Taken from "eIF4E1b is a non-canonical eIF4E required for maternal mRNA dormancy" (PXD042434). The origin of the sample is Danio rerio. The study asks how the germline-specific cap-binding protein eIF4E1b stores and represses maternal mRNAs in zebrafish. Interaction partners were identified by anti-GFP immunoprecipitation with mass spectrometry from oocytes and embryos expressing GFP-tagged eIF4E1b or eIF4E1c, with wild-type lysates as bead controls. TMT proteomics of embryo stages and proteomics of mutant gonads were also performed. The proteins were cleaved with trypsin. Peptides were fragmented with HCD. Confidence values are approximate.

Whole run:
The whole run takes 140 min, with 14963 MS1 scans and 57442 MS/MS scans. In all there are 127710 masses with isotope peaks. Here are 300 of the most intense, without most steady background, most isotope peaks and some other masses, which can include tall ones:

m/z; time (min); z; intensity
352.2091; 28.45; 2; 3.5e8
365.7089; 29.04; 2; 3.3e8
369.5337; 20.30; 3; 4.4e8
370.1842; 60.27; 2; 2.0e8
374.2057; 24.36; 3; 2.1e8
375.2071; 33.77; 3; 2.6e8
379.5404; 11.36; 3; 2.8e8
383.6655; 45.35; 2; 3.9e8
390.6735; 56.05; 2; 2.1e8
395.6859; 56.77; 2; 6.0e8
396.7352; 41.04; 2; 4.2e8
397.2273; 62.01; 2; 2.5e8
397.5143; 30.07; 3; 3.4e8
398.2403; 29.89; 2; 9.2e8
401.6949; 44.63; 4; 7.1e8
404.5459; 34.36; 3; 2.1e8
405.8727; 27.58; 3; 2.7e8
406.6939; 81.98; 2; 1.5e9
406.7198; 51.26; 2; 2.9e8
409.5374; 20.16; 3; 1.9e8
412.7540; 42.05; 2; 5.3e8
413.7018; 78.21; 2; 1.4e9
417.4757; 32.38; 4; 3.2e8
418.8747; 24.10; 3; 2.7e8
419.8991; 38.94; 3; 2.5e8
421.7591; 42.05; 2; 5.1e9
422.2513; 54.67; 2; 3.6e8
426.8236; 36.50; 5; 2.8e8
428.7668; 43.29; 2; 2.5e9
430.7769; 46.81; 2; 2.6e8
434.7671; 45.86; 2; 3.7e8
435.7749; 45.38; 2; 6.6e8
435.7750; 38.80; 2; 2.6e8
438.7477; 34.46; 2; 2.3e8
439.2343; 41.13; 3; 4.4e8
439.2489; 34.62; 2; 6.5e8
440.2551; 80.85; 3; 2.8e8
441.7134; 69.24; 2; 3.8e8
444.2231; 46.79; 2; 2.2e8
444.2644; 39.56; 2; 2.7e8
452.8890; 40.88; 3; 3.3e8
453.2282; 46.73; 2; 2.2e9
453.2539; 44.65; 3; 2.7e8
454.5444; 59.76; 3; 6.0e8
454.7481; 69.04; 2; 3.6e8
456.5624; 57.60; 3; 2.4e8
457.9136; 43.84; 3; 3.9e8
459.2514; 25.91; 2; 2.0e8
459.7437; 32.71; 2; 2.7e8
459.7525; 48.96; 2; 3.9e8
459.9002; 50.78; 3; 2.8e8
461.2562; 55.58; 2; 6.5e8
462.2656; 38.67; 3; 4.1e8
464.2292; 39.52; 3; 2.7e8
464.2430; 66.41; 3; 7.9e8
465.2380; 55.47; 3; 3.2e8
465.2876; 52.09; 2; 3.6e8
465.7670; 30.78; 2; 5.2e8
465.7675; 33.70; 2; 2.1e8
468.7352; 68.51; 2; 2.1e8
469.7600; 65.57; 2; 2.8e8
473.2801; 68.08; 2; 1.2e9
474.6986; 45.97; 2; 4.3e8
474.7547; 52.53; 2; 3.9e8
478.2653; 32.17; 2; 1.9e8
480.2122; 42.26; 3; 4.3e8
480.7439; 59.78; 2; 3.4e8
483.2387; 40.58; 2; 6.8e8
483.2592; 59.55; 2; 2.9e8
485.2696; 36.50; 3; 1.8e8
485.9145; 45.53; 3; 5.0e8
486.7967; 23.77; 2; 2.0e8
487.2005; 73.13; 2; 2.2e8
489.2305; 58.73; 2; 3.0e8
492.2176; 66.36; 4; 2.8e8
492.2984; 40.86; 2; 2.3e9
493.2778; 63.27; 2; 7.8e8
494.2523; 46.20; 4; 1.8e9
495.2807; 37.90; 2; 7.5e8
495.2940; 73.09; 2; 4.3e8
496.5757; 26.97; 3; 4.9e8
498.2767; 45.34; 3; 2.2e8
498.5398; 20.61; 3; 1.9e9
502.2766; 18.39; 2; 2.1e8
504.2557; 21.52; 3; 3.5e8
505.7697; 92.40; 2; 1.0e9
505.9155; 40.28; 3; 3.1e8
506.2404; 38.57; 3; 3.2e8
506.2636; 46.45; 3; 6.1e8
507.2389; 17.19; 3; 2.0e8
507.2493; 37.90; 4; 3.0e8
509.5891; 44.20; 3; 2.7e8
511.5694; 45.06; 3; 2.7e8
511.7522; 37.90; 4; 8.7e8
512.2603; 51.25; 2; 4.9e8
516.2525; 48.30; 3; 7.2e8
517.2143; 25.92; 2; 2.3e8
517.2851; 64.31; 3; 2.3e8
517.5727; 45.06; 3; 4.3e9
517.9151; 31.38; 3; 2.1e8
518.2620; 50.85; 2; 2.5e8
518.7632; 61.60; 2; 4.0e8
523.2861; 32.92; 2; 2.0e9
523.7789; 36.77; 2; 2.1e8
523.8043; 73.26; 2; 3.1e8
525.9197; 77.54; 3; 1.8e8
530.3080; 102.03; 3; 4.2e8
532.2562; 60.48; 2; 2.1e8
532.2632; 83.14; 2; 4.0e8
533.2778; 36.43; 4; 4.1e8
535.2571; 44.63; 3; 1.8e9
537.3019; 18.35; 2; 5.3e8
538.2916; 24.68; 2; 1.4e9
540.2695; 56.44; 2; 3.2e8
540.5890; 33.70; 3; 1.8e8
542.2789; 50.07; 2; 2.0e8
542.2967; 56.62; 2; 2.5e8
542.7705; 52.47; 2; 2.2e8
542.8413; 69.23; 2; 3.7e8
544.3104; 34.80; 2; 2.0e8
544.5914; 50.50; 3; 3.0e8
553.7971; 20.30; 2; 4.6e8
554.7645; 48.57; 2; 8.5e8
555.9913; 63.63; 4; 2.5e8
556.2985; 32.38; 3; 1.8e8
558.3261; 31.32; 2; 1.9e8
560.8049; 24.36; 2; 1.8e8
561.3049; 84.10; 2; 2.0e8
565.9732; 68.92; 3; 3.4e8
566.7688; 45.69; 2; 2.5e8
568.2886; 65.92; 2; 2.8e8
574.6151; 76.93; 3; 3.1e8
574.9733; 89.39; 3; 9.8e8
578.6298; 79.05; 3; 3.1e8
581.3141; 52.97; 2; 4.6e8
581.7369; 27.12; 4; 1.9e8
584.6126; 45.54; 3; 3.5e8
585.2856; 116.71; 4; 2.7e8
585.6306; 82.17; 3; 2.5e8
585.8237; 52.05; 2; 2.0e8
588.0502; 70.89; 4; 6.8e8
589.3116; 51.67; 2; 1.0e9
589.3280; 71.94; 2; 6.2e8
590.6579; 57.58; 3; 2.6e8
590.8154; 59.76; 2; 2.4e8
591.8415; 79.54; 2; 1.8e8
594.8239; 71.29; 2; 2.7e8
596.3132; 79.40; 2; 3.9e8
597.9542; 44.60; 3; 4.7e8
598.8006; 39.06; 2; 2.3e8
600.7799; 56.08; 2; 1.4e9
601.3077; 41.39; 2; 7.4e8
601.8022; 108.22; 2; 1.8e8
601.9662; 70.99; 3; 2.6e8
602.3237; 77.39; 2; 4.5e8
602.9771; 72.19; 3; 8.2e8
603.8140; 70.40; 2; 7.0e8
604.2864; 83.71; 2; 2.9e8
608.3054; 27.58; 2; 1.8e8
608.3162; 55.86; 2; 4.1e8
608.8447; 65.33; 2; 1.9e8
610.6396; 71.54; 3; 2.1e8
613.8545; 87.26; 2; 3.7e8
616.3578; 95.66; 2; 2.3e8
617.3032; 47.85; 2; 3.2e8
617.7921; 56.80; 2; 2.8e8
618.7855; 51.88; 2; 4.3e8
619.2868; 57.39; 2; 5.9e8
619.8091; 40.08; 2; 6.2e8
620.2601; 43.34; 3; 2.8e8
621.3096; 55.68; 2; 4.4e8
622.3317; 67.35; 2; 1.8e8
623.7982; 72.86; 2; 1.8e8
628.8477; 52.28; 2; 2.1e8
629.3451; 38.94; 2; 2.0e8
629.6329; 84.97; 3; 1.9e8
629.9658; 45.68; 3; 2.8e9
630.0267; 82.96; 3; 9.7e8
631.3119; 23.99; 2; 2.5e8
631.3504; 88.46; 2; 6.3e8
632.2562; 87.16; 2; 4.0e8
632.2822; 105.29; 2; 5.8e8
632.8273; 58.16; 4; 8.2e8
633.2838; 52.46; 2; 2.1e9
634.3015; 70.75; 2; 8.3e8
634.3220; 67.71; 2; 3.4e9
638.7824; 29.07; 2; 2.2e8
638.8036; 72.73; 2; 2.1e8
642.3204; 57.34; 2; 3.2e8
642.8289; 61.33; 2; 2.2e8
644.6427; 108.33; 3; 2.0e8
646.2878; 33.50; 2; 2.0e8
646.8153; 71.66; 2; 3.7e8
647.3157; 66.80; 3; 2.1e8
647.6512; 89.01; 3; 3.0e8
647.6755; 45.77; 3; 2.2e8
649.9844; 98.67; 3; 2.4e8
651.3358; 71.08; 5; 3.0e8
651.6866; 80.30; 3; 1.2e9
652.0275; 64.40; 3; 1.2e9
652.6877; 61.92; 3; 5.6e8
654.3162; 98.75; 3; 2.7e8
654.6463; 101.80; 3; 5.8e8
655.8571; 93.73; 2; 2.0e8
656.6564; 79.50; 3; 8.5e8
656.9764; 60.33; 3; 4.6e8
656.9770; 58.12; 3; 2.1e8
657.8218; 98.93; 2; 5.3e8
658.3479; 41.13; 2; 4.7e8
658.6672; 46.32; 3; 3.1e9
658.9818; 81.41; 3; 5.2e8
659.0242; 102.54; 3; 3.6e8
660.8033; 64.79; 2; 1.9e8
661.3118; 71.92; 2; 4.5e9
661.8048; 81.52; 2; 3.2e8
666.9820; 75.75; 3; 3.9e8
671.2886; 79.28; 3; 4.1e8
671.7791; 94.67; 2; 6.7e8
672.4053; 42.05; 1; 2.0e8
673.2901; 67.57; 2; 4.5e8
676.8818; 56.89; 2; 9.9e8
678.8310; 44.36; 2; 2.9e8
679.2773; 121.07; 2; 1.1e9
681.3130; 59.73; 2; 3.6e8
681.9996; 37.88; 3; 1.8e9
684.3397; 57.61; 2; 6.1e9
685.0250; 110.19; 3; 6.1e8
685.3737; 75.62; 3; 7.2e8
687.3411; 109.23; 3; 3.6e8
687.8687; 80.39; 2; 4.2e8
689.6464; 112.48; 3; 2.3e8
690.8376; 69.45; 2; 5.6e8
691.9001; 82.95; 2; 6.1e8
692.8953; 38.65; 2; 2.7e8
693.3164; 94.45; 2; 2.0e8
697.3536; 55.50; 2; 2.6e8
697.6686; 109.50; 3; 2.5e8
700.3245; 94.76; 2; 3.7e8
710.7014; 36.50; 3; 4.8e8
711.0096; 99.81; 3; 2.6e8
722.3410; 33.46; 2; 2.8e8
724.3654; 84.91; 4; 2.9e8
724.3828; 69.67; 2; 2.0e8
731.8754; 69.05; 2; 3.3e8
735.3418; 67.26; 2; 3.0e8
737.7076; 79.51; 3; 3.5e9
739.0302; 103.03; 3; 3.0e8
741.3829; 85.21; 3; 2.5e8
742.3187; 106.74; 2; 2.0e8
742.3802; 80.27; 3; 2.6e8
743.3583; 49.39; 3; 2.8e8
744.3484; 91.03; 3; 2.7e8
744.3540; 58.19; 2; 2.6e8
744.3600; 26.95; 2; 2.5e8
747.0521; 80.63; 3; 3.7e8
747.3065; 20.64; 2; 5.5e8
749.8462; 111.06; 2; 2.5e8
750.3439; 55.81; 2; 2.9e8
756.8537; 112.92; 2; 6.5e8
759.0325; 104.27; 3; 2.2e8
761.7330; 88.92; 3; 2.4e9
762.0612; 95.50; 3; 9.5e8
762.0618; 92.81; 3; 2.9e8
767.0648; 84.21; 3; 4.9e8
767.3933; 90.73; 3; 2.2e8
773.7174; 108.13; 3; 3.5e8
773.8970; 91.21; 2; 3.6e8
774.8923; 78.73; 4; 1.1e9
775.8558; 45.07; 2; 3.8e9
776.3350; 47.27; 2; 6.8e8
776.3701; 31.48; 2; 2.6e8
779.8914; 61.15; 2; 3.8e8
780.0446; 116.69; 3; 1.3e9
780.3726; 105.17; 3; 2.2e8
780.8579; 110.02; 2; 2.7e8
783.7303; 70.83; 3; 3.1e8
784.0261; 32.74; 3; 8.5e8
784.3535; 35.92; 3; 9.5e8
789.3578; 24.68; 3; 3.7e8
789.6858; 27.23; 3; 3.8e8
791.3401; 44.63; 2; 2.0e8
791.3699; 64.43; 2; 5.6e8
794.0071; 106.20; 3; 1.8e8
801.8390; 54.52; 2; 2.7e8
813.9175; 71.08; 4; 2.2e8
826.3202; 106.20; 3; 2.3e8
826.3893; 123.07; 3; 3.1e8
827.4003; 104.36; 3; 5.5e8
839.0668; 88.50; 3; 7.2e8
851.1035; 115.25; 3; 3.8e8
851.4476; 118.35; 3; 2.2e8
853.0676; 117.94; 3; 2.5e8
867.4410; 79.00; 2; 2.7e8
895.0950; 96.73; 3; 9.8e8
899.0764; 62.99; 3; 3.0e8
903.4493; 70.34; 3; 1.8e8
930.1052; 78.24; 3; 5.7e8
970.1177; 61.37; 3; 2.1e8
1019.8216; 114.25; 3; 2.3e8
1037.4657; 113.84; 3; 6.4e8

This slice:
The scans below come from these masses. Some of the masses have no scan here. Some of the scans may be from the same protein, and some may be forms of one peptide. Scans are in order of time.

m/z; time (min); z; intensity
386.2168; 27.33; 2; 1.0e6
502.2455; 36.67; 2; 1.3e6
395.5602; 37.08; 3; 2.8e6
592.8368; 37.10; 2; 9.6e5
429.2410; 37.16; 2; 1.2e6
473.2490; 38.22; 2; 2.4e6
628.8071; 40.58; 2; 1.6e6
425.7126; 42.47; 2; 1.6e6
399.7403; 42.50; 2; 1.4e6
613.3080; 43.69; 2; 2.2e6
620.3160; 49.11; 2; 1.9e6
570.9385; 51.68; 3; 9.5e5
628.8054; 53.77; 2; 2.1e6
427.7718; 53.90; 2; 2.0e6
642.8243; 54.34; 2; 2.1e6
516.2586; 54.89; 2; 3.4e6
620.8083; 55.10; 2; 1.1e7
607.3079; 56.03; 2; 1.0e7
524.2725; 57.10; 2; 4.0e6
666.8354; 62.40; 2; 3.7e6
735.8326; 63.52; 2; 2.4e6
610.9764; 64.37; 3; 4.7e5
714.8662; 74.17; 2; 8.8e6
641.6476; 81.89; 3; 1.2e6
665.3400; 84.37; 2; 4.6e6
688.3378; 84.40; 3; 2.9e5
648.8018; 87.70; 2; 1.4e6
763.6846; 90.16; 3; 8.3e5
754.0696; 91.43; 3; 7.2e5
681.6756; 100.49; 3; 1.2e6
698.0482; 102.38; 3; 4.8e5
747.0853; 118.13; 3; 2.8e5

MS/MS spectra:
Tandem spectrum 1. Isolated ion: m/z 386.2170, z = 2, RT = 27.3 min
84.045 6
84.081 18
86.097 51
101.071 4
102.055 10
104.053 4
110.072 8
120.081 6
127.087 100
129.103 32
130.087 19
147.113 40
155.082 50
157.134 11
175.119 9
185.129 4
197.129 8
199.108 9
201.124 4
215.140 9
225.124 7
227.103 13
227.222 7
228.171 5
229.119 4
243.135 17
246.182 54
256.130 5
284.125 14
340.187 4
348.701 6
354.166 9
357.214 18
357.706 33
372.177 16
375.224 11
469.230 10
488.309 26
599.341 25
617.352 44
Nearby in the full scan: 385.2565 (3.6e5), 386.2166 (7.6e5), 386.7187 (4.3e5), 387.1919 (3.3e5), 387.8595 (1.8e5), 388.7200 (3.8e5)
Possible sequences:
1. GPEIEVK (prob. 0.95)
Source protein: AHNAK nucleoprotein (ahnak, F1QZ50)
Interpreted peaks:
147.113	y1+
246.182	y2+
375.224	y3+
488.309	y4+
617.352	y5+
357.706	y6++
155.082	b2+
284.125	b3+
129.103	y1-H2O+
130.087	y1-NH3+
228.171	y2-H2O+
357.214	y3-H2O+
599.341	y5-H2O+
348.701	y6-H2O++
127.087	a2+
256.130	a3+
199.108	internal PE-CO
201.124	internal EV-CO
215.140	internal EI-CO
225.124	internal EI-H2O
227.103	internal PE
229.119	internal EV
243.135	internal EI
340.187	internal PEI
354.166	internal EIE-H2O
372.177	internal EIE
469.230	internal PEIE
84.045	immonium E-H2O
84.081	immonium K-NH3
86.097	immonium L/I
102.055	immonium E

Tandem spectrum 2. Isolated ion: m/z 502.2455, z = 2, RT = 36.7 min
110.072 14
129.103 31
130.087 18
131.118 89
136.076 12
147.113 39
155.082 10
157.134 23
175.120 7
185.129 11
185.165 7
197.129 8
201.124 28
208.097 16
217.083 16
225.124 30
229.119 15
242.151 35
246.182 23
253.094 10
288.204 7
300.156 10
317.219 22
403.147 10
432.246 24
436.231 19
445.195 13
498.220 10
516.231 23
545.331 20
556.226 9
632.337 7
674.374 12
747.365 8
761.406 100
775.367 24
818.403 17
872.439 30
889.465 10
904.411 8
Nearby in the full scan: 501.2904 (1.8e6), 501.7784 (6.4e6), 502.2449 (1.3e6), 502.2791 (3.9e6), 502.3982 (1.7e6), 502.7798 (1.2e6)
Possible sequences:
1. VEGPDMEVK (prob. 0.55)
2. VEGPEMDVK (prob. 0.20)
3. none of these (prob. 0.25)
The evidence is split between these peptides.
Source protein: AHNAK nucleoprotein (ahnak, F1QZ50), if the peptide is right
Interpreted peaks (top candidate):
147.113	y1+
246.182	y2+
775.367	y7+
904.411	y8+
229.119	b2+
498.220	b5+
129.103	y1-H2O+
130.087	y1-NH3+
201.124	a2+

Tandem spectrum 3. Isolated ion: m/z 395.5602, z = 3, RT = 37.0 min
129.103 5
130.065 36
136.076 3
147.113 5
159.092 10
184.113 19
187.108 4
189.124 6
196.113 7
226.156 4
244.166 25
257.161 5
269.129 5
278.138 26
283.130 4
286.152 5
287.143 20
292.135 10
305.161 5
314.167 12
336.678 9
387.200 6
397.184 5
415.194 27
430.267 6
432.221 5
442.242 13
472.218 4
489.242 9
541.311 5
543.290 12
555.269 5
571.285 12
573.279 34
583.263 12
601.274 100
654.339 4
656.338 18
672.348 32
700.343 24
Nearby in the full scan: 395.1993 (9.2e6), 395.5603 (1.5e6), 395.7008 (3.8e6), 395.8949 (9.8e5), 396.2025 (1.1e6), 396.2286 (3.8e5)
Possible sequences:
1. LRGDVDVSVPK (prob. 0.90)
Source protein: AHNAK nucleoprotein (ahnak, F1QZ50)
Interpreted peaks:
147.113	y1+
244.166	y2+
430.267	y4+
442.242	b4+
541.311	b5+
656.338	b6+
129.103	y1-H2O+
226.156	y2-H2O+

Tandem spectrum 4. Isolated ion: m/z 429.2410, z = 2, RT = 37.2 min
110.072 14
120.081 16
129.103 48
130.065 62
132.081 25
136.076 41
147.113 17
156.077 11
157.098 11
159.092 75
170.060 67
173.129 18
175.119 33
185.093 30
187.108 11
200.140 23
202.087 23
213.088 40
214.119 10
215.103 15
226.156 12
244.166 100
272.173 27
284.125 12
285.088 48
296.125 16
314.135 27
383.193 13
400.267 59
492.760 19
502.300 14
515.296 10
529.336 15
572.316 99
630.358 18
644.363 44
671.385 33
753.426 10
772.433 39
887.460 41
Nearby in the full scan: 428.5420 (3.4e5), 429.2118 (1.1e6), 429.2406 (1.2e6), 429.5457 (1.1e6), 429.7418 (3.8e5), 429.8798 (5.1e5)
Possible sequences:
1. GGVDVSVPK (prob. 0.80)
2. none of these (prob. 0.20)
Source protein: AHNAK nucleoprotein (ahnak, F1QZ50), if the peptide is right
Interpreted peaks:
147.113	y1+
244.166	y2+
529.336	y5+
644.363	y6+
214.119	b3+
129.103	y1-H2O+
226.156	y2-H2O+
Probably mixed in: WDPDTVGDKPR/3 at m/z 429.21, with y1+ 175.119, y2+ 272.173, y3+ 400.267, y4+ 515.296, y5+ 572.316, y6+ 671.385, y7+ 772.433, y8+ 887.460

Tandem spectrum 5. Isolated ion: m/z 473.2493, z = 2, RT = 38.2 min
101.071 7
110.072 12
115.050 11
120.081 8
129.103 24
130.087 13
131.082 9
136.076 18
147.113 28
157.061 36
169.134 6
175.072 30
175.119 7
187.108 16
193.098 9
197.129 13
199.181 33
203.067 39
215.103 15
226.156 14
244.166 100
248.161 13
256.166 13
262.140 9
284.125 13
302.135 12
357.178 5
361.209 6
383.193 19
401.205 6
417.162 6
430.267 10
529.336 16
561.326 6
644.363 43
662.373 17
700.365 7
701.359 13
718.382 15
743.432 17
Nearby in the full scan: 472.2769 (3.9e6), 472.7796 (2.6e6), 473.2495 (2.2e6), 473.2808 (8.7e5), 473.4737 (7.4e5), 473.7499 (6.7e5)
Possible sequences:
1. SDVDVSVPK (prob. 0.99)
Source protein: AHNAK nucleoprotein (ahnak, F1QZ50)
Interpreted peaks:
147.113	y1+
244.166	y2+
430.267	y4+
529.336	y5+
644.363	y6+
743.432	y7+
203.067	b2+
302.135	b3+
417.162	b4+
129.103	y1-H2O+
130.087	y1-NH3+
226.156	y2-H2O+
256.166	y5-H2O++
284.125	b3-H2O+
175.072	a2+
169.134	internal VP-CO
187.108	internal VS
197.129	internal VP
215.103	internal DV
401.205	internal VDVS

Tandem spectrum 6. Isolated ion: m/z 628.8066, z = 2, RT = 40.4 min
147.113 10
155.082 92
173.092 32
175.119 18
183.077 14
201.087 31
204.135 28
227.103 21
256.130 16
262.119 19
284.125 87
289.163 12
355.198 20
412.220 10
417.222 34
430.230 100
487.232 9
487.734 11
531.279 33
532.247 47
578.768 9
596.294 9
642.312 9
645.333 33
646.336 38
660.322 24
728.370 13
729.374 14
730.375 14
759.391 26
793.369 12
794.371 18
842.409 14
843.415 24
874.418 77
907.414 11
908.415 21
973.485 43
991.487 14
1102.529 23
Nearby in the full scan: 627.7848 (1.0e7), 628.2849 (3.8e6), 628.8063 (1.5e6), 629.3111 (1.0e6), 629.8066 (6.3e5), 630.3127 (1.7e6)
Possible sequences:
1. GPEVDVETPEGK (prob. 0.99)
Source protein: AHNAK nucleoprotein (ahnak, F1QZ50)
Interpreted peaks:
147.113	y1+
204.135	y2+
430.230	y4+
531.279	y5+
660.322	y6+
759.391	y7+
874.418	y8+
973.485	y9+
1102.529	y10+
155.082	b2+
284.125	b3+
412.220	y4-H2O+
642.312	y6-H2O+
256.130	a3+
227.103	internal PE

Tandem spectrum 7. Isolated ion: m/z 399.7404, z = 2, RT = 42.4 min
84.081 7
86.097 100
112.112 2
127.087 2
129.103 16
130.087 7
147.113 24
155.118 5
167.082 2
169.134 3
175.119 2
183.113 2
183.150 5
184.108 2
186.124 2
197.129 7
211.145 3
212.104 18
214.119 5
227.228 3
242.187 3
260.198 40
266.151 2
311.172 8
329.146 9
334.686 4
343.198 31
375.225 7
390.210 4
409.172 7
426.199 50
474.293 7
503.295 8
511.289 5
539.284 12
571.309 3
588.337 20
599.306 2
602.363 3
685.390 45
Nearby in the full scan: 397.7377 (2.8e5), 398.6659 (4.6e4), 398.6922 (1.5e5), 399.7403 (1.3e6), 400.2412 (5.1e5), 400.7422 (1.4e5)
Possible sequences:
1. IPNVDIK (prob. 0.99)
Source protein: AHNAK nucleoprotein (ahnak, F1QZ50)
Interpreted peaks:
147.113	y1+
260.198	y2+
375.225	y3+
474.293	y4+
588.337	y5+
685.390	y6+
343.198	y6++
211.145	b2+
539.284	b5+
129.103	y1-H2O+
130.087	y1-NH3+
242.187	y2-H2O+
571.309	y5-NH3+
334.686	y6-NH3++
183.150	a2+
511.289	a5+
184.108	internal PN-CO
186.124	internal NV-CO
212.104	internal PN
214.119	internal NV
311.172	internal PNV
329.146	internal NVD
426.199	internal PNVD
84.081	immonium K-NH3
86.097	immonium L/I

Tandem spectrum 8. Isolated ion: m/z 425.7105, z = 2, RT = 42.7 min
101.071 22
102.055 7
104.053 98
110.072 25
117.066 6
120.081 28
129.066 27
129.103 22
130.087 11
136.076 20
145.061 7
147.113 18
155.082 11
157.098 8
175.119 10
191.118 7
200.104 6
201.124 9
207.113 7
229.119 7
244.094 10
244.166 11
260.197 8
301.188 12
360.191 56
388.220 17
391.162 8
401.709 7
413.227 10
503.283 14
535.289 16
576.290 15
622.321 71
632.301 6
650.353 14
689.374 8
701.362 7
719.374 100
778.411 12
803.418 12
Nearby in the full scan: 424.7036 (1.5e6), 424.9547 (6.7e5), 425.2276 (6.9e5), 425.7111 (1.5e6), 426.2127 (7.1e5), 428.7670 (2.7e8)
Possible sequences:
1. MPSFSGPK (prob. 0.99)
Source protein: AHNAK nucleoprotein (ahnak, F1QZ50)
Interpreted peaks:
147.113	y1+
244.166	y2+
301.188	y3+
388.220	y4+
535.289	y5+
622.321	y6+
719.374	y7+
360.191	y7++
129.103	y1-H2O+
130.087	y1-NH3+
701.362	y7-H2O+
155.082	internal GP
104.053	immonium M
120.081	immonium F
Probably mixed in: SGVVENLYHTR/3 at m/z 425.56, with b2+ 145.061, y1+ 175.119, y3+ 413.227, y4+ 576.290, y5+ 689.374, y6+ 803.418

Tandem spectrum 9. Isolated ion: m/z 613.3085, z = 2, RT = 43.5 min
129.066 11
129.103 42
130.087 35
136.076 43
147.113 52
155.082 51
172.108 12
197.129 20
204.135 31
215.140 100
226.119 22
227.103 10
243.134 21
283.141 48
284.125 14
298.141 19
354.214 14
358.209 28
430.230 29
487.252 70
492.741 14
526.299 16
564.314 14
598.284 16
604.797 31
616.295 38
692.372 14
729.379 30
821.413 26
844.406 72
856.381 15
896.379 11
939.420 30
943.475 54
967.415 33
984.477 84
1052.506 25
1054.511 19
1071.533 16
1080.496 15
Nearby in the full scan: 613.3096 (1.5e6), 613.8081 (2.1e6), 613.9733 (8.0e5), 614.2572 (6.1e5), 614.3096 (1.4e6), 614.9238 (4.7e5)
Possible sequences:
1. GPQVDIEGPEGK (prob. 0.99)
Source protein: AHNAK nucleoprotein (ahnak, F1QZ50)
Interpreted peaks:
147.113	y1+
204.135	y2+
430.230	y4+
487.252	y5+
616.295	y6+
729.379	y7+
844.406	y8+
943.475	y9+
1071.533	y10+
155.082	b2+
283.141	b3+
129.103	y1-H2O+
130.087	y1-NH3+
598.284	y6-H2O+
1054.511	y10-NH3+
604.797	p-NH3++
215.140	internal IE-CO
226.119	internal PQ
227.103	internal PE
243.134	internal IE
284.125	internal EGP

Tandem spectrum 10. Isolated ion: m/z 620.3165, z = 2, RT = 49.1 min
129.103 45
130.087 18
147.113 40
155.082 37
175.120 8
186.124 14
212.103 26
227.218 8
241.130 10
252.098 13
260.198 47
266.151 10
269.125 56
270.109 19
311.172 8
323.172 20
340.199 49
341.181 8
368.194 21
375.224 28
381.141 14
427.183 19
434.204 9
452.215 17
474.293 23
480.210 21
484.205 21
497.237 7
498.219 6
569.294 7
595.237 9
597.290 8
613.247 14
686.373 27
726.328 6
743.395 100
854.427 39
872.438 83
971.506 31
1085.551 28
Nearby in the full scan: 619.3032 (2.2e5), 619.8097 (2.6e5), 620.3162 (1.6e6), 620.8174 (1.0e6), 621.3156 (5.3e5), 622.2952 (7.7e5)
Possible sequences:
1. GPNVEGPDVDIK (prob. 0.99)
Source protein: AHNAK nucleoprotein (ahnak, F1QZ50)
Interpreted peaks:
147.113	y1+
260.198	y2+
375.224	y3+
474.293	y4+
686.373	y6+
743.395	y7+
872.438	y8+
971.506	y9+
1085.551	y10+
155.082	b2+
269.125	b3+
368.194	b4+
497.237	b5+
129.103	y1-H2O+
130.087	y1-NH3+
854.427	y8-H2O+
252.098	b3-NH3+
480.210	b5-NH3+
241.130	a3+
340.199	a4+
212.103	internal PN
270.109	internal GPD
311.172	internal PNV
427.183	internal PDVD

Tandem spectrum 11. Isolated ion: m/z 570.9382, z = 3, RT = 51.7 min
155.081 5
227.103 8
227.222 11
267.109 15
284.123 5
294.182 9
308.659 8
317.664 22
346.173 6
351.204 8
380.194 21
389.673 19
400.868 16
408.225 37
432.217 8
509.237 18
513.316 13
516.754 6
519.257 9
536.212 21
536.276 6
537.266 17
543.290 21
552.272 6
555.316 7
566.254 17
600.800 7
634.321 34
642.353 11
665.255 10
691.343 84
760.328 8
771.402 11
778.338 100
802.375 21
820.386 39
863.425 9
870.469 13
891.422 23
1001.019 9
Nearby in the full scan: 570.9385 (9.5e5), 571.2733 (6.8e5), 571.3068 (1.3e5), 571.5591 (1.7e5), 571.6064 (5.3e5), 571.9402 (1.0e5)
Possible sequences:
1. IEHEGPDIEGPEGGFK (prob. 0.99)
Source protein: AHNAK nucleoprotein (ahnak, F1QZ50)
Interpreted peaks:
294.182	y2+
351.204	y3+
408.225	y4+
537.266	y5+
634.321	y6+
317.664	y6++
691.343	y7+
346.173	y7++
820.386	y8+
380.194	b3+
509.237	b4+
566.254	b5+
778.338	b7+
389.673	b7++
891.422	b8+
519.257	y5-H2O+
308.659	y6-H2O++
802.375	y8-H2O+
760.328	b7-H2O+
863.425	a8+
155.081	internal GP
227.103	internal PE
267.109	internal EH
284.123	internal EGP

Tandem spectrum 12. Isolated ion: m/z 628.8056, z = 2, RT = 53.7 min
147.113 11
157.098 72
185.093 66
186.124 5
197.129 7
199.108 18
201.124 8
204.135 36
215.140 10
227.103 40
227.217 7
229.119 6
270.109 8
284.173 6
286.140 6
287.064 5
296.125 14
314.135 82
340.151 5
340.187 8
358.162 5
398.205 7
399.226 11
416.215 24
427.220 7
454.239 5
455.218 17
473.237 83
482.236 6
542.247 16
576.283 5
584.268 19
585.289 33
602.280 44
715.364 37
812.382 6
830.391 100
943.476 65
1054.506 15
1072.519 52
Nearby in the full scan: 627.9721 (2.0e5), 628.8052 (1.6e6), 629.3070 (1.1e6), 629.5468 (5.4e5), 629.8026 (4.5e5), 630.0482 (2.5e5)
Possible sequences:
1. SPEIDIEGPDGK (prob. 0.99)
Source protein: AHNAK nucleoprotein (ahnak, F1QZ50)
Interpreted peaks:
147.113	y1+
204.135	y2+
416.215	y4+
473.237	y5+
602.280	y6+
715.364	y7+
830.391	y8+
943.476	y9+
1072.519	y10+
585.289	y11++
185.093	b2+
314.135	b3+
427.220	b4+
542.247	b5+
186.124	y2-H2O+
398.205	y4-H2O+
584.268	y6-H2O+
812.382	y8-H2O+
1054.506	y10-H2O+
576.283	y11-H2O++
296.125	b3-H2O+
157.098	a2+
286.140	a3+
399.226	a4+
199.108	internal PE-CO
201.124	internal ID-CO
227.103	internal PE
229.119	internal ID
270.109	internal GPD
340.151	internal EID-H2O
340.187	internal PEI
358.162	internal EID
455.218	internal PEID

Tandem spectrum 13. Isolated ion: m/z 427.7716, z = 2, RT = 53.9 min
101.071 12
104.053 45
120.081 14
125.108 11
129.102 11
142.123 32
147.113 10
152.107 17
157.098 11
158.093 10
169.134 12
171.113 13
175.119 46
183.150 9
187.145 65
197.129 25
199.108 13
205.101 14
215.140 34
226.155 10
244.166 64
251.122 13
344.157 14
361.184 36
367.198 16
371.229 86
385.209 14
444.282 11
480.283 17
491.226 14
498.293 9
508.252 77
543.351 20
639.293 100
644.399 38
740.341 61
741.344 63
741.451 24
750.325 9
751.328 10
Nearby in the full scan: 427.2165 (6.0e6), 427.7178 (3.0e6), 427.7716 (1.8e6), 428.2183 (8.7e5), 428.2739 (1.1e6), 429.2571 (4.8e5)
Possible sequences:
1. IPTVSIPK (prob. 0.99)
Source protein: AHNAK nucleoprotein (ahnak, F1QZ50)
Interpreted peaks:
147.113	y1+
244.166	y2+
444.282	y4+
543.351	y5+
644.399	y6+
741.451	y7+
371.229	y7++
498.293	b5+
129.102	y1-H2O+
226.155	y2-H2O+
480.283	b5-H2O+
183.150	a2+
385.209	internal PTVS

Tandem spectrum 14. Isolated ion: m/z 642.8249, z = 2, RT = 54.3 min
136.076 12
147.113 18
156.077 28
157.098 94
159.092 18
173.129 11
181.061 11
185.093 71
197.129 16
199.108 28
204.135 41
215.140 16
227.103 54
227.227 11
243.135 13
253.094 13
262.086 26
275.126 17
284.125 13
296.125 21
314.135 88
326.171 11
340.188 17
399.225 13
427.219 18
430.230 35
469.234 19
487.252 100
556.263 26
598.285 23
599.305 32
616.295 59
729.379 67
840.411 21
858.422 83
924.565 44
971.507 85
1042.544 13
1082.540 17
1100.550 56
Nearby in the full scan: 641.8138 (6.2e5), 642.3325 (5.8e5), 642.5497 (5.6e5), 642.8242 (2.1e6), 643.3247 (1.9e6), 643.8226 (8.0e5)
Possible sequences:
1. SPELEIEGPEGK (prob. 0.90)
Source protein: AHNAK nucleoprotein (ahnak, F1QZ50)
Interpreted peaks:
147.113	y1+
204.135	y2+
430.230	y4+
487.252	y5+
616.295	y6+
729.379	y7+
858.422	y8+
971.507	y9+
1100.550	y10+
599.305	y11++
185.093	b2+
314.135	b3+
427.219	b4+
556.263	b5+
598.285	y6-H2O+
840.411	y8-H2O+
1082.540	y10-H2O+
296.125	b3-H2O+
157.098	a2+
399.225	a4+
199.108	internal PE-CO
215.140	internal EL-CO
227.103	internal PE
243.135	internal EL
284.125	internal EGP
340.188	internal PEL

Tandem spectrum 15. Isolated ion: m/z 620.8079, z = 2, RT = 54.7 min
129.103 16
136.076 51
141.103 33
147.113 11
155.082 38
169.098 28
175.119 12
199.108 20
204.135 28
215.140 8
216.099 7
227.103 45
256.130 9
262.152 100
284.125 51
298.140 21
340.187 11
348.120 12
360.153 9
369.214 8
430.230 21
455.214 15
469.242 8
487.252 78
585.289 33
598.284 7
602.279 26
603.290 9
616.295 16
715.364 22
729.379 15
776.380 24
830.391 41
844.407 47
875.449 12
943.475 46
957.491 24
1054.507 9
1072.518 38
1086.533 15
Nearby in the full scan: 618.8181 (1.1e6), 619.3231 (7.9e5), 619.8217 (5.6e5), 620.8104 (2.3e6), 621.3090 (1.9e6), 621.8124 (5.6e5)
Possible sequences:
1. APELDIDGPEGK (prob. 0.80)
2. GPEIDIEGPEGK (prob. 0.15)
The evidence is split between these peptides.
Source protein: AHNAK nucleoprotein (ahnak, F1QZ50), if the peptide is right
Interpreted peaks (top candidate):
147.113	y1+
204.135	y2+
430.230	y4+
487.252	y5+
602.279	y6+
715.364	y7+
830.391	y8+
943.475	y9+
1072.518	y10+
585.289	y11++
169.098	b2+
298.140	b3+
129.103	y1-H2O+
469.242	y5-H2O+
1054.507	y10-H2O+
141.103	a2+
155.082	internal GP
199.108	internal PE-CO
227.103	internal PE
284.125	internal GPE
340.187	internal PEL
455.214	internal PELD

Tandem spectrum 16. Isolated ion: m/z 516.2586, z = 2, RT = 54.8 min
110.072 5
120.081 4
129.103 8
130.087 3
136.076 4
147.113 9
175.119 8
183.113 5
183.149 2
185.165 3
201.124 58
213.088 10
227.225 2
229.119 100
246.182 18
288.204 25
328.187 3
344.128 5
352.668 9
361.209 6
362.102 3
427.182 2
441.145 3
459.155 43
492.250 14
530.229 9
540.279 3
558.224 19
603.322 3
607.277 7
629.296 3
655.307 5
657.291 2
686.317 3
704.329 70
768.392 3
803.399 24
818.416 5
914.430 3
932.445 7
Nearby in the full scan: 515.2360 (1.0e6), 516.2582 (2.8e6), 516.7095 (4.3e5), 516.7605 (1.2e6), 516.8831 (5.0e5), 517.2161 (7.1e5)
Possible sequences:
1. VEVPDMDVK (prob. 0.99)
Source protein: AHNAK nucleoprotein (ahnak, F1QZ50)
Interpreted peaks:
147.113	y1+
246.182	y2+
361.209	y3+
492.250	y4+
607.277	y5+
704.329	y6+
352.668	y6++
803.399	y7+
932.445	y8+
229.119	b2+
328.187	b3+
129.103	y1-H2O+
130.087	y1-NH3+
686.317	y6-H2O+
914.430	y8-H2O+
201.124	a2+
213.088	internal PD
344.128	internal PDM
362.102	internal DMD
459.155	internal PDMD
558.224	internal PDMDV

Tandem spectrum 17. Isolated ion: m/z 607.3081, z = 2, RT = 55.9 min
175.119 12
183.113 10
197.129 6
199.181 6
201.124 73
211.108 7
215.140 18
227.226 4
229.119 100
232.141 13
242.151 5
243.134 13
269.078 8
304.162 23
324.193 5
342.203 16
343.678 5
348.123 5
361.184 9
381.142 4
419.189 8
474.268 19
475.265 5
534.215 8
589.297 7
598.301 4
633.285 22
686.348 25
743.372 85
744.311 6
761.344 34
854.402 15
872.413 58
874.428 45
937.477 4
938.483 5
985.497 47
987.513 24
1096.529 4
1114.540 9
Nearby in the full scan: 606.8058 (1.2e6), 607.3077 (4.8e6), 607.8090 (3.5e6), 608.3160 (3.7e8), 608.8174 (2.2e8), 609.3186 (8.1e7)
Possible sequences:
1. VEIEGPDIEGR (prob. 0.99)
Source protein: AHNAK nucleoprotein (ahnak, F1QZ50)
Interpreted peaks:
175.119	y1+
232.141	y2+
361.184	y3+
474.268	y4+
589.297	y5+
686.348	y6+
343.678	y6++
743.372	y7+
872.413	y8+
985.497	y9+
1114.540	y10+
229.119	b2+
342.203	b3+
854.402	y8-H2O+
1096.529	y10-H2O+
211.108	b2-H2O+
324.193	b3-H2O+
201.124	a2+
598.301	p-H2O++
215.140	internal EI-CO
243.134	internal EI

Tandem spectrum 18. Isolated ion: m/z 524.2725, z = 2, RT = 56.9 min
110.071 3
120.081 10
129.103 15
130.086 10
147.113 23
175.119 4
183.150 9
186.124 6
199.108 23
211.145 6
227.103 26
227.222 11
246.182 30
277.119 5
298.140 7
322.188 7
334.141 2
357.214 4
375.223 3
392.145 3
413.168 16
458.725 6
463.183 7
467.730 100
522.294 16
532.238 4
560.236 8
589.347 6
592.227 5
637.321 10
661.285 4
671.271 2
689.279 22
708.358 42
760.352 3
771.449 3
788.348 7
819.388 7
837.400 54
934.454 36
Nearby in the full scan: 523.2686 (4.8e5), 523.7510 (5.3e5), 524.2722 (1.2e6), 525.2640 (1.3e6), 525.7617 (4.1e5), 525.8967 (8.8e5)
Possible sequences:
1. IPEADFEVK (prob. 0.99)
Source protein: AHNAK nucleoprotein (ahnak, F1QZ50)
Interpreted peaks:
147.113	y1+
246.182	y2+
375.223	y3+
522.294	y4+
637.321	y5+
708.358	y6+
837.400	y7+
934.454	y8+
467.730	y8++
211.145	b2+
129.103	y1-H2O+
130.086	y1-NH3+
357.214	y3-H2O+
819.388	y7-H2O+
458.725	y8-H2O++
183.150	a2+
199.108	internal PE-CO
227.103	internal PE
277.119	internal FE
298.140	internal PEA
334.141	internal ADF
392.145	internal DFE
413.168	internal PEAD
463.183	internal EADF
560.236	internal PEADF
689.279	internal PEADFE
120.081	immonium F

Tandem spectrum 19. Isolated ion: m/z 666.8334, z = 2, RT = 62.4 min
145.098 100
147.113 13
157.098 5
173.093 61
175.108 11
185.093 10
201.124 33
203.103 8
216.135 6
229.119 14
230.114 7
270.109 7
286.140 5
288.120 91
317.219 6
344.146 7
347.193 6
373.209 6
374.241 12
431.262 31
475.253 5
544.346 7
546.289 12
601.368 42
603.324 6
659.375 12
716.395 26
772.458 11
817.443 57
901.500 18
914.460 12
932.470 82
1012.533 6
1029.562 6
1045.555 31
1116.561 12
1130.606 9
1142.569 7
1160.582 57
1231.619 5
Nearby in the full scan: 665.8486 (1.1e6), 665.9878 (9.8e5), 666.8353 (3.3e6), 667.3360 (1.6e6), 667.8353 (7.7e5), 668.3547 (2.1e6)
Possible sequences:
1. TADLDTDGLGGGLK (prob. 0.90)
Source protein: AHNAK nucleoprotein (ahnak, F1QZ50)
Interpreted peaks:
147.113	y1+
317.219	y3+
374.241	y4+
431.262	y5+
544.346	y6+
601.368	y7+
716.395	y8+
817.443	y9+
932.470	y10+
1045.555	y11+
1160.582	y12+
1231.619	y13+
173.093	b2+
288.120	b3+
914.460	y10-H2O+
1142.569	y12-H2O+
270.109	b3-H2O+
145.098	a2+
201.124	internal DL-CO
229.119	internal DL
286.140	internal DGL
344.146	internal DLD

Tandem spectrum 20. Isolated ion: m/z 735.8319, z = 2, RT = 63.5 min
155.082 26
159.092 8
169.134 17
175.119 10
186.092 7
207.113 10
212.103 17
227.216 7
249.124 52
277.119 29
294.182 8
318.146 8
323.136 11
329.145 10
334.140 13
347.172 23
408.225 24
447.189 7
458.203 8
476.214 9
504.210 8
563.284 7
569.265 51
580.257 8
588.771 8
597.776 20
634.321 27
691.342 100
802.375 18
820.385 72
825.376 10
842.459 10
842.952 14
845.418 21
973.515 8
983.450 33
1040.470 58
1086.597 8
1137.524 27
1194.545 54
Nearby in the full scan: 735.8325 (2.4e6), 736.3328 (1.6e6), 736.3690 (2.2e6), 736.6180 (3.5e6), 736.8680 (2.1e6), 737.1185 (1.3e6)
Possible sequences:
1. FEGPGYEGPEGGFK (prob. 0.99)
Source protein: AHNAK nucleoprotein (ahnak, F1QZ50)
Interpreted peaks:
294.182	y2+
408.225	y4+
634.321	y6+
691.342	y7+
820.385	y8+
983.450	y9+
1040.470	y10+
1137.524	y11+
569.265	y11++
1194.545	y12+
597.776	y12++
277.119	b2+
334.140	b3+
802.375	y8-H2O+
588.771	y12-H2O++
249.124	a2+
155.082	internal GP
212.103	internal GPG
318.146	internal PGY
447.189	internal PGYE
504.210	internal PGYEG

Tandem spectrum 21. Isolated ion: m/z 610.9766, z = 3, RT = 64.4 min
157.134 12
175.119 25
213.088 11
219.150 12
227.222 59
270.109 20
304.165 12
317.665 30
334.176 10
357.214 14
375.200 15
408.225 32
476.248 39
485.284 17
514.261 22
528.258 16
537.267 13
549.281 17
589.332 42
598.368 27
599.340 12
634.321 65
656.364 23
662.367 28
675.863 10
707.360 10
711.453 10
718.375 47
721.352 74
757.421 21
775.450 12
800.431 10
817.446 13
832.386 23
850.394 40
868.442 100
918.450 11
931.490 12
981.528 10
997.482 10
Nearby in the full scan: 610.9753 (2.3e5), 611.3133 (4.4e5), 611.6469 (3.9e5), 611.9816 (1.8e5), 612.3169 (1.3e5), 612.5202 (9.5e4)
Possible sequences:
1. KVELEGPDIESPEGGFK (prob. 0.99)
Source protein: AHNAK nucleoprotein (ahnak, F1QZ50)
Interpreted peaks:
408.225	y4+
537.267	y5+
634.321	y6+
317.665	y6++
721.352	y7+
850.394	y8+
357.214	b3+
599.340	b5+
656.364	b6+
868.442	b8+
981.528	b9+
334.176	y3-NH3+
832.386	y8-H2O+
213.088	internal PD
270.109	internal GPD

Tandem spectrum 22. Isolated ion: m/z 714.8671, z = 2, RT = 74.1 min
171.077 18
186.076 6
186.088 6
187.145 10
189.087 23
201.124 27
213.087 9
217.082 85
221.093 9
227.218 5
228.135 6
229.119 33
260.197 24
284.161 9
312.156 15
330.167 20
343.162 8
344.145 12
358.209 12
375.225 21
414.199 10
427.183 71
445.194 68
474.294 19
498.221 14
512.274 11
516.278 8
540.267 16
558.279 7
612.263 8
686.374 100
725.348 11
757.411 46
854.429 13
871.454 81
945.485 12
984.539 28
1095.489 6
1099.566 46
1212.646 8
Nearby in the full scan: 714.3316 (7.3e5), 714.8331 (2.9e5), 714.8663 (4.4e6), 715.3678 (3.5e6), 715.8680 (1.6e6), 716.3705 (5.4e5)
Possible sequences:
1. TDIDINAPDVDIK (prob. 0.99)
Source protein: AHNAK nucleoprotein (ahnak, F1QZ50)
Interpreted peaks:
260.197	y2+
375.225	y3+
474.294	y4+
686.374	y6+
757.411	y7+
871.454	y8+
984.539	y9+
1099.566	y10+
1212.646	y11+
217.082	b2+
330.167	b3+
445.194	b4+
558.279	b5+
854.429	y8-NH3+
312.156	b3-H2O+
427.183	b4-H2O+
540.267	b5-H2O+
725.348	b7-H2O+
189.087	a2+
186.088	internal NA
201.124	internal DI-CO
213.087	internal PD
228.135	internal IN
229.119	internal DI
343.162	internal DIN
344.145	internal DID
414.199	internal DINA

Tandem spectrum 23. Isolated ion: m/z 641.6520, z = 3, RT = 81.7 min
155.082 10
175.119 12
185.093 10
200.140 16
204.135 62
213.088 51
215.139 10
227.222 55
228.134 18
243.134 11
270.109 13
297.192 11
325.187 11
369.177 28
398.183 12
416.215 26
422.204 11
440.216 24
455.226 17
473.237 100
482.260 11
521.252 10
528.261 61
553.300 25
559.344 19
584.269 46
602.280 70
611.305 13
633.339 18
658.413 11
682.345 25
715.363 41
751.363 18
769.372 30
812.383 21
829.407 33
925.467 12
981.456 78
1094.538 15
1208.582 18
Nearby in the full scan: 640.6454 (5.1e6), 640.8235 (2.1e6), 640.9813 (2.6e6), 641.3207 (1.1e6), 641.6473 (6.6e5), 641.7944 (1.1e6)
Possible sequences:
1. APGVDIESPDLNIEGPDGK (prob. 0.99)
Source protein: AHNAK nucleoprotein (ahnak, F1QZ50)
Interpreted peaks:
204.135	y2+
416.215	y4+
473.237	y5+
602.280	y6+
715.363	y7+
829.407	y8+
325.187	b4+
440.216	b5+
553.300	b6+
682.345	b7+
769.372	b8+
981.456	b10+
1094.538	b11+
1208.582	b12+
455.226	y5-H2O+
584.269	y6-H2O+
812.383	y8-NH3+
925.467	y9-NH3+
422.204	b5-H2O+
751.363	b8-H2O+
297.192	a4+
155.082	internal PG
185.093	internal SP
200.140	internal LN-CO
213.088	internal PD
215.139	internal IE-CO
228.134	internal LN
243.134	internal IE
270.109	internal GPD
369.177	internal PGVD
482.260	internal PGVDI
611.305	internal PGVDIE

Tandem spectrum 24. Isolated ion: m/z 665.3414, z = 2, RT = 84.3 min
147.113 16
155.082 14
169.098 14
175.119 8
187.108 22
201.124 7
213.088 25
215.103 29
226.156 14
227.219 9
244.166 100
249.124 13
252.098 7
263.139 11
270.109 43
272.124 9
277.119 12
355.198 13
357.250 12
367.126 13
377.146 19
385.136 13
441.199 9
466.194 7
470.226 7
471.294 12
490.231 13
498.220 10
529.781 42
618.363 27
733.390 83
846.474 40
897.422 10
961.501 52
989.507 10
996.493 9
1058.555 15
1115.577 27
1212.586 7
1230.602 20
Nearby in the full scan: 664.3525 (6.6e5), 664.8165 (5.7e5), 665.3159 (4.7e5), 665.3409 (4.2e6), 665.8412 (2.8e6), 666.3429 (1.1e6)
Possible sequences:
1. VDGPDIDFNLPK (prob. 0.99)
Source protein: AHNAK nucleoprotein (ahnak, F1QZ50)
Interpreted peaks:
147.113	y1+
244.166	y2+
357.250	y3+
471.294	y4+
618.363	y5+
733.390	y6+
846.474	y7+
961.501	y8+
1058.555	y9+
529.781	y9++
1115.577	y10+
1230.602	y11+
215.103	b2+
272.124	b3+
226.156	y2-H2O+
1212.586	y11-H2O+
466.194	b5-H2O+
187.108	a2+
155.082	internal GP
213.088	internal PD
270.109	internal DGP
377.146	internal DFN
385.136	internal DGPD
441.199	internal PDID
490.231	internal IDFN

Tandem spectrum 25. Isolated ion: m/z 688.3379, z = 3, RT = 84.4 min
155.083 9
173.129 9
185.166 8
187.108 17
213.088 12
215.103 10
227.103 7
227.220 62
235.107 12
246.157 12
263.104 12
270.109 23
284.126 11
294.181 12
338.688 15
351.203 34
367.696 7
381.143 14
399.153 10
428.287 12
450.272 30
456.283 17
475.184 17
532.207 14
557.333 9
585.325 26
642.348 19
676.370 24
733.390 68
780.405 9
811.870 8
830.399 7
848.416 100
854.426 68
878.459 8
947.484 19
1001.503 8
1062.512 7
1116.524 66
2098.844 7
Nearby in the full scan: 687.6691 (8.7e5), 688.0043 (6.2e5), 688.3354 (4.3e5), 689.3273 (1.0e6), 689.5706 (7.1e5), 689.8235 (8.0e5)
Possible sequences:
1. KVDIEGPDFDVDGPEVGFK (prob. 0.99)
Source protein: AHNAK nucleoprotein (ahnak, F1QZ50)
Interpreted peaks:
294.181	y2+
351.203	y3+
450.272	y4+
676.370	y6+
338.688	y6++
733.390	y7+
848.416	y8+
947.484	y9+
1062.512	y10+
456.283	b4+
585.325	b5+
642.348	b6+
854.426	b8+
1001.503	b9+
1116.524	b10+
830.399	y8-H2O+
428.287	a4+
557.333	a5+
155.083	internal GP
187.108	internal VD-CO
213.088	internal PD
215.103	internal VD
227.103	internal PE
235.107	internal DF-CO
263.104	internal DF
270.109	internal GPD
284.126	internal EGP
399.153	internal EGPD
475.184	internal PDFD

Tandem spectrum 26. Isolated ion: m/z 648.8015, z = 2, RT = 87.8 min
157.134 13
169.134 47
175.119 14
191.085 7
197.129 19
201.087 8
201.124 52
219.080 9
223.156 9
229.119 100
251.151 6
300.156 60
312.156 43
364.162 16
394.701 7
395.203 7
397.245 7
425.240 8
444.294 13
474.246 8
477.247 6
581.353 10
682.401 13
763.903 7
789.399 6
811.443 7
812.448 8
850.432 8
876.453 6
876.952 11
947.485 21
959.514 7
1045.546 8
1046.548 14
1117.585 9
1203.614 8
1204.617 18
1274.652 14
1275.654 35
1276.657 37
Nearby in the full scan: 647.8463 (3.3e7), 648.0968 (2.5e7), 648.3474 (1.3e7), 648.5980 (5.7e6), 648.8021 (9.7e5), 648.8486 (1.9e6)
Possible sequences:
1. MSMPDVDFNLK (prob. 0.90)
Source protein: AHNAK nucleoprotein (ahnak, F1QZ50)
Interpreted peaks:
850.432	y7+
947.485	y8+
474.246	y8++
219.080	b2+
191.085	a2+
Probably mixed in: VEALPVDLPEHIASASFETHAVVR/4 at m/z 647.59, with y1+ 175.119, b2+ 229.119, b3+ 300.156, y4+ 444.294, y5+ 581.353, y6+ 682.401, y7+ 811.443, y9+ 1045.546, y11+ 1203.614, y12+ 1274.652

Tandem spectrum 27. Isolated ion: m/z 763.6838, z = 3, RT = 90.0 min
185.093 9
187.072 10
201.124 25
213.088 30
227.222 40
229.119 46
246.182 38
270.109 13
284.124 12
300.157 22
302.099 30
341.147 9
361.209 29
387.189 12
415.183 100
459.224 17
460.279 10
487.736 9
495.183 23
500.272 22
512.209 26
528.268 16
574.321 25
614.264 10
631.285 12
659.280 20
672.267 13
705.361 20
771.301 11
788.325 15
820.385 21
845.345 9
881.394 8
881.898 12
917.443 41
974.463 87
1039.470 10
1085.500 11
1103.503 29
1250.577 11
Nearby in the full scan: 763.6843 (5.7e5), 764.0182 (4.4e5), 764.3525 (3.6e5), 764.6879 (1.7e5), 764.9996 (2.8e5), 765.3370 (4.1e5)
Possible sequences:
1. LDADIPDAGGNFEGPDMNVDVK (prob. 0.99)
Source protein: AHNAK nucleoprotein (ahnak, F1QZ50)
Interpreted peaks:
246.182	y2+
361.209	y3+
460.279	y4+
574.321	y5+
705.361	y6+
820.385	y7+
917.443	y8+
459.224	y8++
974.463	y9+
487.736	y9++
1103.503	y10+
1250.577	y11+
881.394	y17++
229.119	b2+
300.157	b3+
415.183	b4+
528.268	b5+
1039.470	b11+
1085.500	y10-H2O+
201.124	a2+
387.189	a4+
500.272	a5+
185.093	internal PD-CO
187.072	internal DA
213.088	internal PD
270.109	internal GPD
284.124	internal PDA
302.099	internal DAD
341.147	internal PDAG
512.209	internal PDAGGN
672.267	internal PDMNVD
881.898	y17++ 13C

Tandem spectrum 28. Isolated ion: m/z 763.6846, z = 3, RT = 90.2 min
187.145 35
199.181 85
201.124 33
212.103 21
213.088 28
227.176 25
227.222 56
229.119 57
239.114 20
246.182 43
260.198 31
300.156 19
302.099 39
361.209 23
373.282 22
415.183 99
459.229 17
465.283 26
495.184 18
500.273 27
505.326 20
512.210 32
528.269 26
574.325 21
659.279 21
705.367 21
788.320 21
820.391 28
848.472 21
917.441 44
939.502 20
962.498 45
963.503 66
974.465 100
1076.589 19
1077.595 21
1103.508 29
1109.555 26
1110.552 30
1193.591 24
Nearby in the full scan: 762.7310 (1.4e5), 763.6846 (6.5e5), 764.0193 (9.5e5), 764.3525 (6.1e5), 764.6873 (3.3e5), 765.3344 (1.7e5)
The same precursor as scan 27 and at about the same time. Shared peaks include that scan's y3+, y5+, y6+, y7+, y8+, y8++, y9+ and y10+.
Possible sequences:
1. LDADIPDAGGNFEGPDMNVDVK (prob. 0.99)
Source protein: AHNAK nucleoprotein (ahnak, F1QZ50)
Interpreted peaks:
246.182	y2+
361.209	y3+
574.325	y5+
705.367	y6+
820.391	y7+
917.441	y8+
459.229	y8++
974.465	y9+
1103.508	y10+
229.119	b2+
300.156	b3+
415.183	b4+
528.269	b5+
201.124	a2+
500.273	a5+
213.088	internal PD
302.099	internal DAD
512.210	internal PDAGGN

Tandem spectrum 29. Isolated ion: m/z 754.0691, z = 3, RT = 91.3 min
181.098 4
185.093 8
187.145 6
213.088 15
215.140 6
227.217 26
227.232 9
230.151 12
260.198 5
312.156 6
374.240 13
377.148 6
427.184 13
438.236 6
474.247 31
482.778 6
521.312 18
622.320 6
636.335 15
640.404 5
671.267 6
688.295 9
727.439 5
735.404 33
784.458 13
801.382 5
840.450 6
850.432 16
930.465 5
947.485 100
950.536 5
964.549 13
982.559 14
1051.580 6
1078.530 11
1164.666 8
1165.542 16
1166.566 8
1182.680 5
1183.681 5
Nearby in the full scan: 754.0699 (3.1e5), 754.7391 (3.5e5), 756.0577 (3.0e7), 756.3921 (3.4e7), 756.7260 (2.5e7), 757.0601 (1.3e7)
Possible sequences:
1. LTKPSLSGPTISMPDVDFNLK (prob. 0.99)
Source protein: AHNAK nucleoprotein (ahnak, F1QZ50)
Interpreted peaks:
260.198	y2+
374.240	y3+
521.312	y4+
636.335	y5+
735.404	y6+
850.432	y7+
947.485	y8+
474.247	y8++
1078.530	y9+
215.140	b2+
640.404	b6+
727.439	b7+
784.458	b8+
982.559	b10+
1182.680	b12+
930.465	y8-NH3+
964.549	b10-H2O+
482.778	b10-H2O++
1164.666	b12-H2O+
187.145	a2+
185.093	internal PS
213.088	internal PD
230.151	internal TK
312.156	internal PDV
377.148	internal DFN
427.184	internal PDVD
688.295	internal PDVDFN
1183.681	b12+ 13C

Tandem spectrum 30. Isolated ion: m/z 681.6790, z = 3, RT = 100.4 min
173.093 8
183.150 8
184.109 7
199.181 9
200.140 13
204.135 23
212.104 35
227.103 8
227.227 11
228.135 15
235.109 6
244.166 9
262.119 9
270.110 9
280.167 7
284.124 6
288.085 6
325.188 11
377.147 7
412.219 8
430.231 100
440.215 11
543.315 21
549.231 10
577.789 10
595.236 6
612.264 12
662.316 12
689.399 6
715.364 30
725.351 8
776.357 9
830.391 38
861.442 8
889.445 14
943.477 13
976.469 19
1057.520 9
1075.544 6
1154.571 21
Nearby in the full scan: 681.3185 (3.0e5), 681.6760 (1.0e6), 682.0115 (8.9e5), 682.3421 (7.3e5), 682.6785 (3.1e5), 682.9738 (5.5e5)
Possible sequences:
1. ATDFNINLPNIDGDIPEGK (prob. 0.90)
Source protein: AHNAK nucleoprotein (ahnak, F1QZ50)
Interpreted peaks:
204.135	y2+
430.231	y4+
543.315	y5+
715.364	y7+
830.391	y8+
943.477	y9+
1057.520	y10+
1154.571	y11+
577.789	y11++
173.093	b2+
549.231	b5+
662.316	b6+
776.357	b7+
889.445	b8+
412.219	y4-H2O+
270.110	b3-H2O+
184.109	internal PN-CO
200.140	internal NI-CO
212.104	internal PN
227.103	internal PE
228.135	internal NI
262.119	internal FN
284.124	internal PEG
288.085	internal DGD
325.188	internal NLP
377.147	internal DFN
440.215	internal PNID
612.264	internal PNIDGD

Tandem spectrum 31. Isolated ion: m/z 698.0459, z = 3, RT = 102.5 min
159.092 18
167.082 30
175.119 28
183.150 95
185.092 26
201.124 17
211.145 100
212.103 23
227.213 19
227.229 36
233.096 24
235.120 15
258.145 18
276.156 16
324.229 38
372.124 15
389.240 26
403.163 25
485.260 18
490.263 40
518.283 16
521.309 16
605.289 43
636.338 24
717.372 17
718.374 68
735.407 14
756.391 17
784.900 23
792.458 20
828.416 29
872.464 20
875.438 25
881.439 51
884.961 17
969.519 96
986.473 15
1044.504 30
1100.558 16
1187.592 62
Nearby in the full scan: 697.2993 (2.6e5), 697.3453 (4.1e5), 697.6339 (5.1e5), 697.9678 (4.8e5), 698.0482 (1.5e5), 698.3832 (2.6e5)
Possible sequences:
1. IPLLSGPNISMPHVDFNLK (prob. 0.99)
Source protein: AHNAK nucleoprotein (ahnak, F1QZ50)
Interpreted peaks:
521.309	y4+
636.338	y5+
735.407	y6+
872.464	y7+
969.519	y8+
485.260	y8++
1100.558	y9+
1187.592	y10+
756.391	y13++
784.900	y14++
828.416	y15++
884.961	y16++
211.145	b2+
324.229	b3+
792.458	b8+
718.374	y6-NH3+
183.150	a2+
201.124	internal LS
212.103	internal PN
235.120	internal PH
258.145	internal LSG

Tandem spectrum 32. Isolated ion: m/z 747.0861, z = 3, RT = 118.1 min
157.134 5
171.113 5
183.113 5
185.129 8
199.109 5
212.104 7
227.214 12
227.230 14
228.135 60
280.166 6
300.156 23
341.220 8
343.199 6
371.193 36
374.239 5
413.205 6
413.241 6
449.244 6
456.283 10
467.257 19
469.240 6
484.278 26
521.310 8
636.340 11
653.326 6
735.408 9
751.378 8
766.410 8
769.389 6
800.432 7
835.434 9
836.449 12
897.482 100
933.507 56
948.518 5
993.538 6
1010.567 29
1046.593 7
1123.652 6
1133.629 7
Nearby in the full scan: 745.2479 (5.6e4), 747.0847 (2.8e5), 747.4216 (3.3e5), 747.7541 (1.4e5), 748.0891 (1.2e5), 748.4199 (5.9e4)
Possible sequences:
1. INIPSISGPNISLPTVDFNLK (prob. 0.99)
Source protein: AHNAK nucleoprotein (ahnak, F1QZ50)
Interpreted peaks:
374.239	y3+
521.310	y4+
636.340	y5+
735.408	y6+
836.449	y7+
933.507	y8+
467.257	y8++
1046.593	y9+
1133.629	y10+
228.135	b2+
341.220	b3+
993.538	b10+
413.205	internal PTVD

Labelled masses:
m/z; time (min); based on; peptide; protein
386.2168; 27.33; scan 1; GPEIEVK; ahnak
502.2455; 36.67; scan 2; VEGPDMEVK (uncertain); ahnak, if the peptide is right
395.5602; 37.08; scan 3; LRGDVDVSVPK; ahnak
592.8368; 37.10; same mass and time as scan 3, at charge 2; LRGDVDVSVPK; ahnak
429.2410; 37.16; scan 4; GGVDVSVPK (uncertain); ahnak, if the peptide is right
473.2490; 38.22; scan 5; SDVDVSVPK; ahnak
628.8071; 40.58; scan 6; GPEVDVETPEGK; ahnak
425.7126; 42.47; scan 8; MPSFSGPK; ahnak
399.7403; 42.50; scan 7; IPNVDIK; ahnak
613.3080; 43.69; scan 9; GPQVDIEGPEGK; ahnak
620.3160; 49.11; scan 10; GPNVEGPDVDIK; ahnak
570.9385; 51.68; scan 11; IEHEGPDIEGPEGGFK; ahnak
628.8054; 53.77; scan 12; SPEIDIEGPDGK; ahnak
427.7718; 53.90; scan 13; IPTVSIPK; ahnak
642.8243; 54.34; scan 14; SPELEIEGPEGK; ahnak
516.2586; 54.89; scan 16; VEVPDMDVK; ahnak
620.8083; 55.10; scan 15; APELDIDGPEGK (uncertain); ahnak, if the peptide is right
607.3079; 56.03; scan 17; VEIEGPDIEGR; ahnak
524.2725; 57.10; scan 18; IPEADFEVK; ahnak
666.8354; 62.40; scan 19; TADLDTDGLGGGLK; ahnak
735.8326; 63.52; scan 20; FEGPGYEGPEGGFK; ahnak
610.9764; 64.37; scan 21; KVELEGPDIESPEGGFK; ahnak
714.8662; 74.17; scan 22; TDIDINAPDVDIK; ahnak
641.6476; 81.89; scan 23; APGVDIESPDLNIEGPDGK; ahnak
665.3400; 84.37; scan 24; VDGPDIDFNLPK; ahnak
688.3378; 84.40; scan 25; KVDIEGPDFDVDGPEVGFK; ahnak
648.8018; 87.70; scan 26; MSMPDVDFNLK; ahnak
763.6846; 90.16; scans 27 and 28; LDADIPDAGGNFEGPDMNVDVK; ahnak
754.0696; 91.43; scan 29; LTKPSLSGPTISMPDVDFNLK; ahnak
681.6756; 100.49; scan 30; ATDFNINLPNIDGDIPEGK; ahnak
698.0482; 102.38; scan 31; IPLLSGPNISMPHVDFNLK; ahnak
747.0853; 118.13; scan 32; INIPSISGPNISLPTVDFNLK; ahnak

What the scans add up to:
- Scans 1, 3, 5, 6, 7, 8, 9, 10, 11, 12, 13, 14, 16, 17, 18, 19, 20, 21, 22, 23, 24, 25, 26, 27, 28, 29, 30, 31 and 32: 28 peptides of AHNAK nucleoprotein (ahnak, F1QZ50). These scans cover residues 3961-3969, 4005-4012, 4029-4037, 4047-4057, 4228-4244, 4429-4439, 4503-4511, 4701-4712, 4783-4803, 4807-4817, 4896-4907, 4954-4972, 5130-5148, 5172-5187, 5215-5227, 5245-5265, 5293-5304, 5410-5421, 5467-5473, 5541-5559, 5591-5609, 5617-5624, 5661-5674, 5685-5696, 5706-5712, 5805-5816, 5830-5843 and 5910-5931 of its 6417 residues. Scans 2, 4 and 15 may belong here too.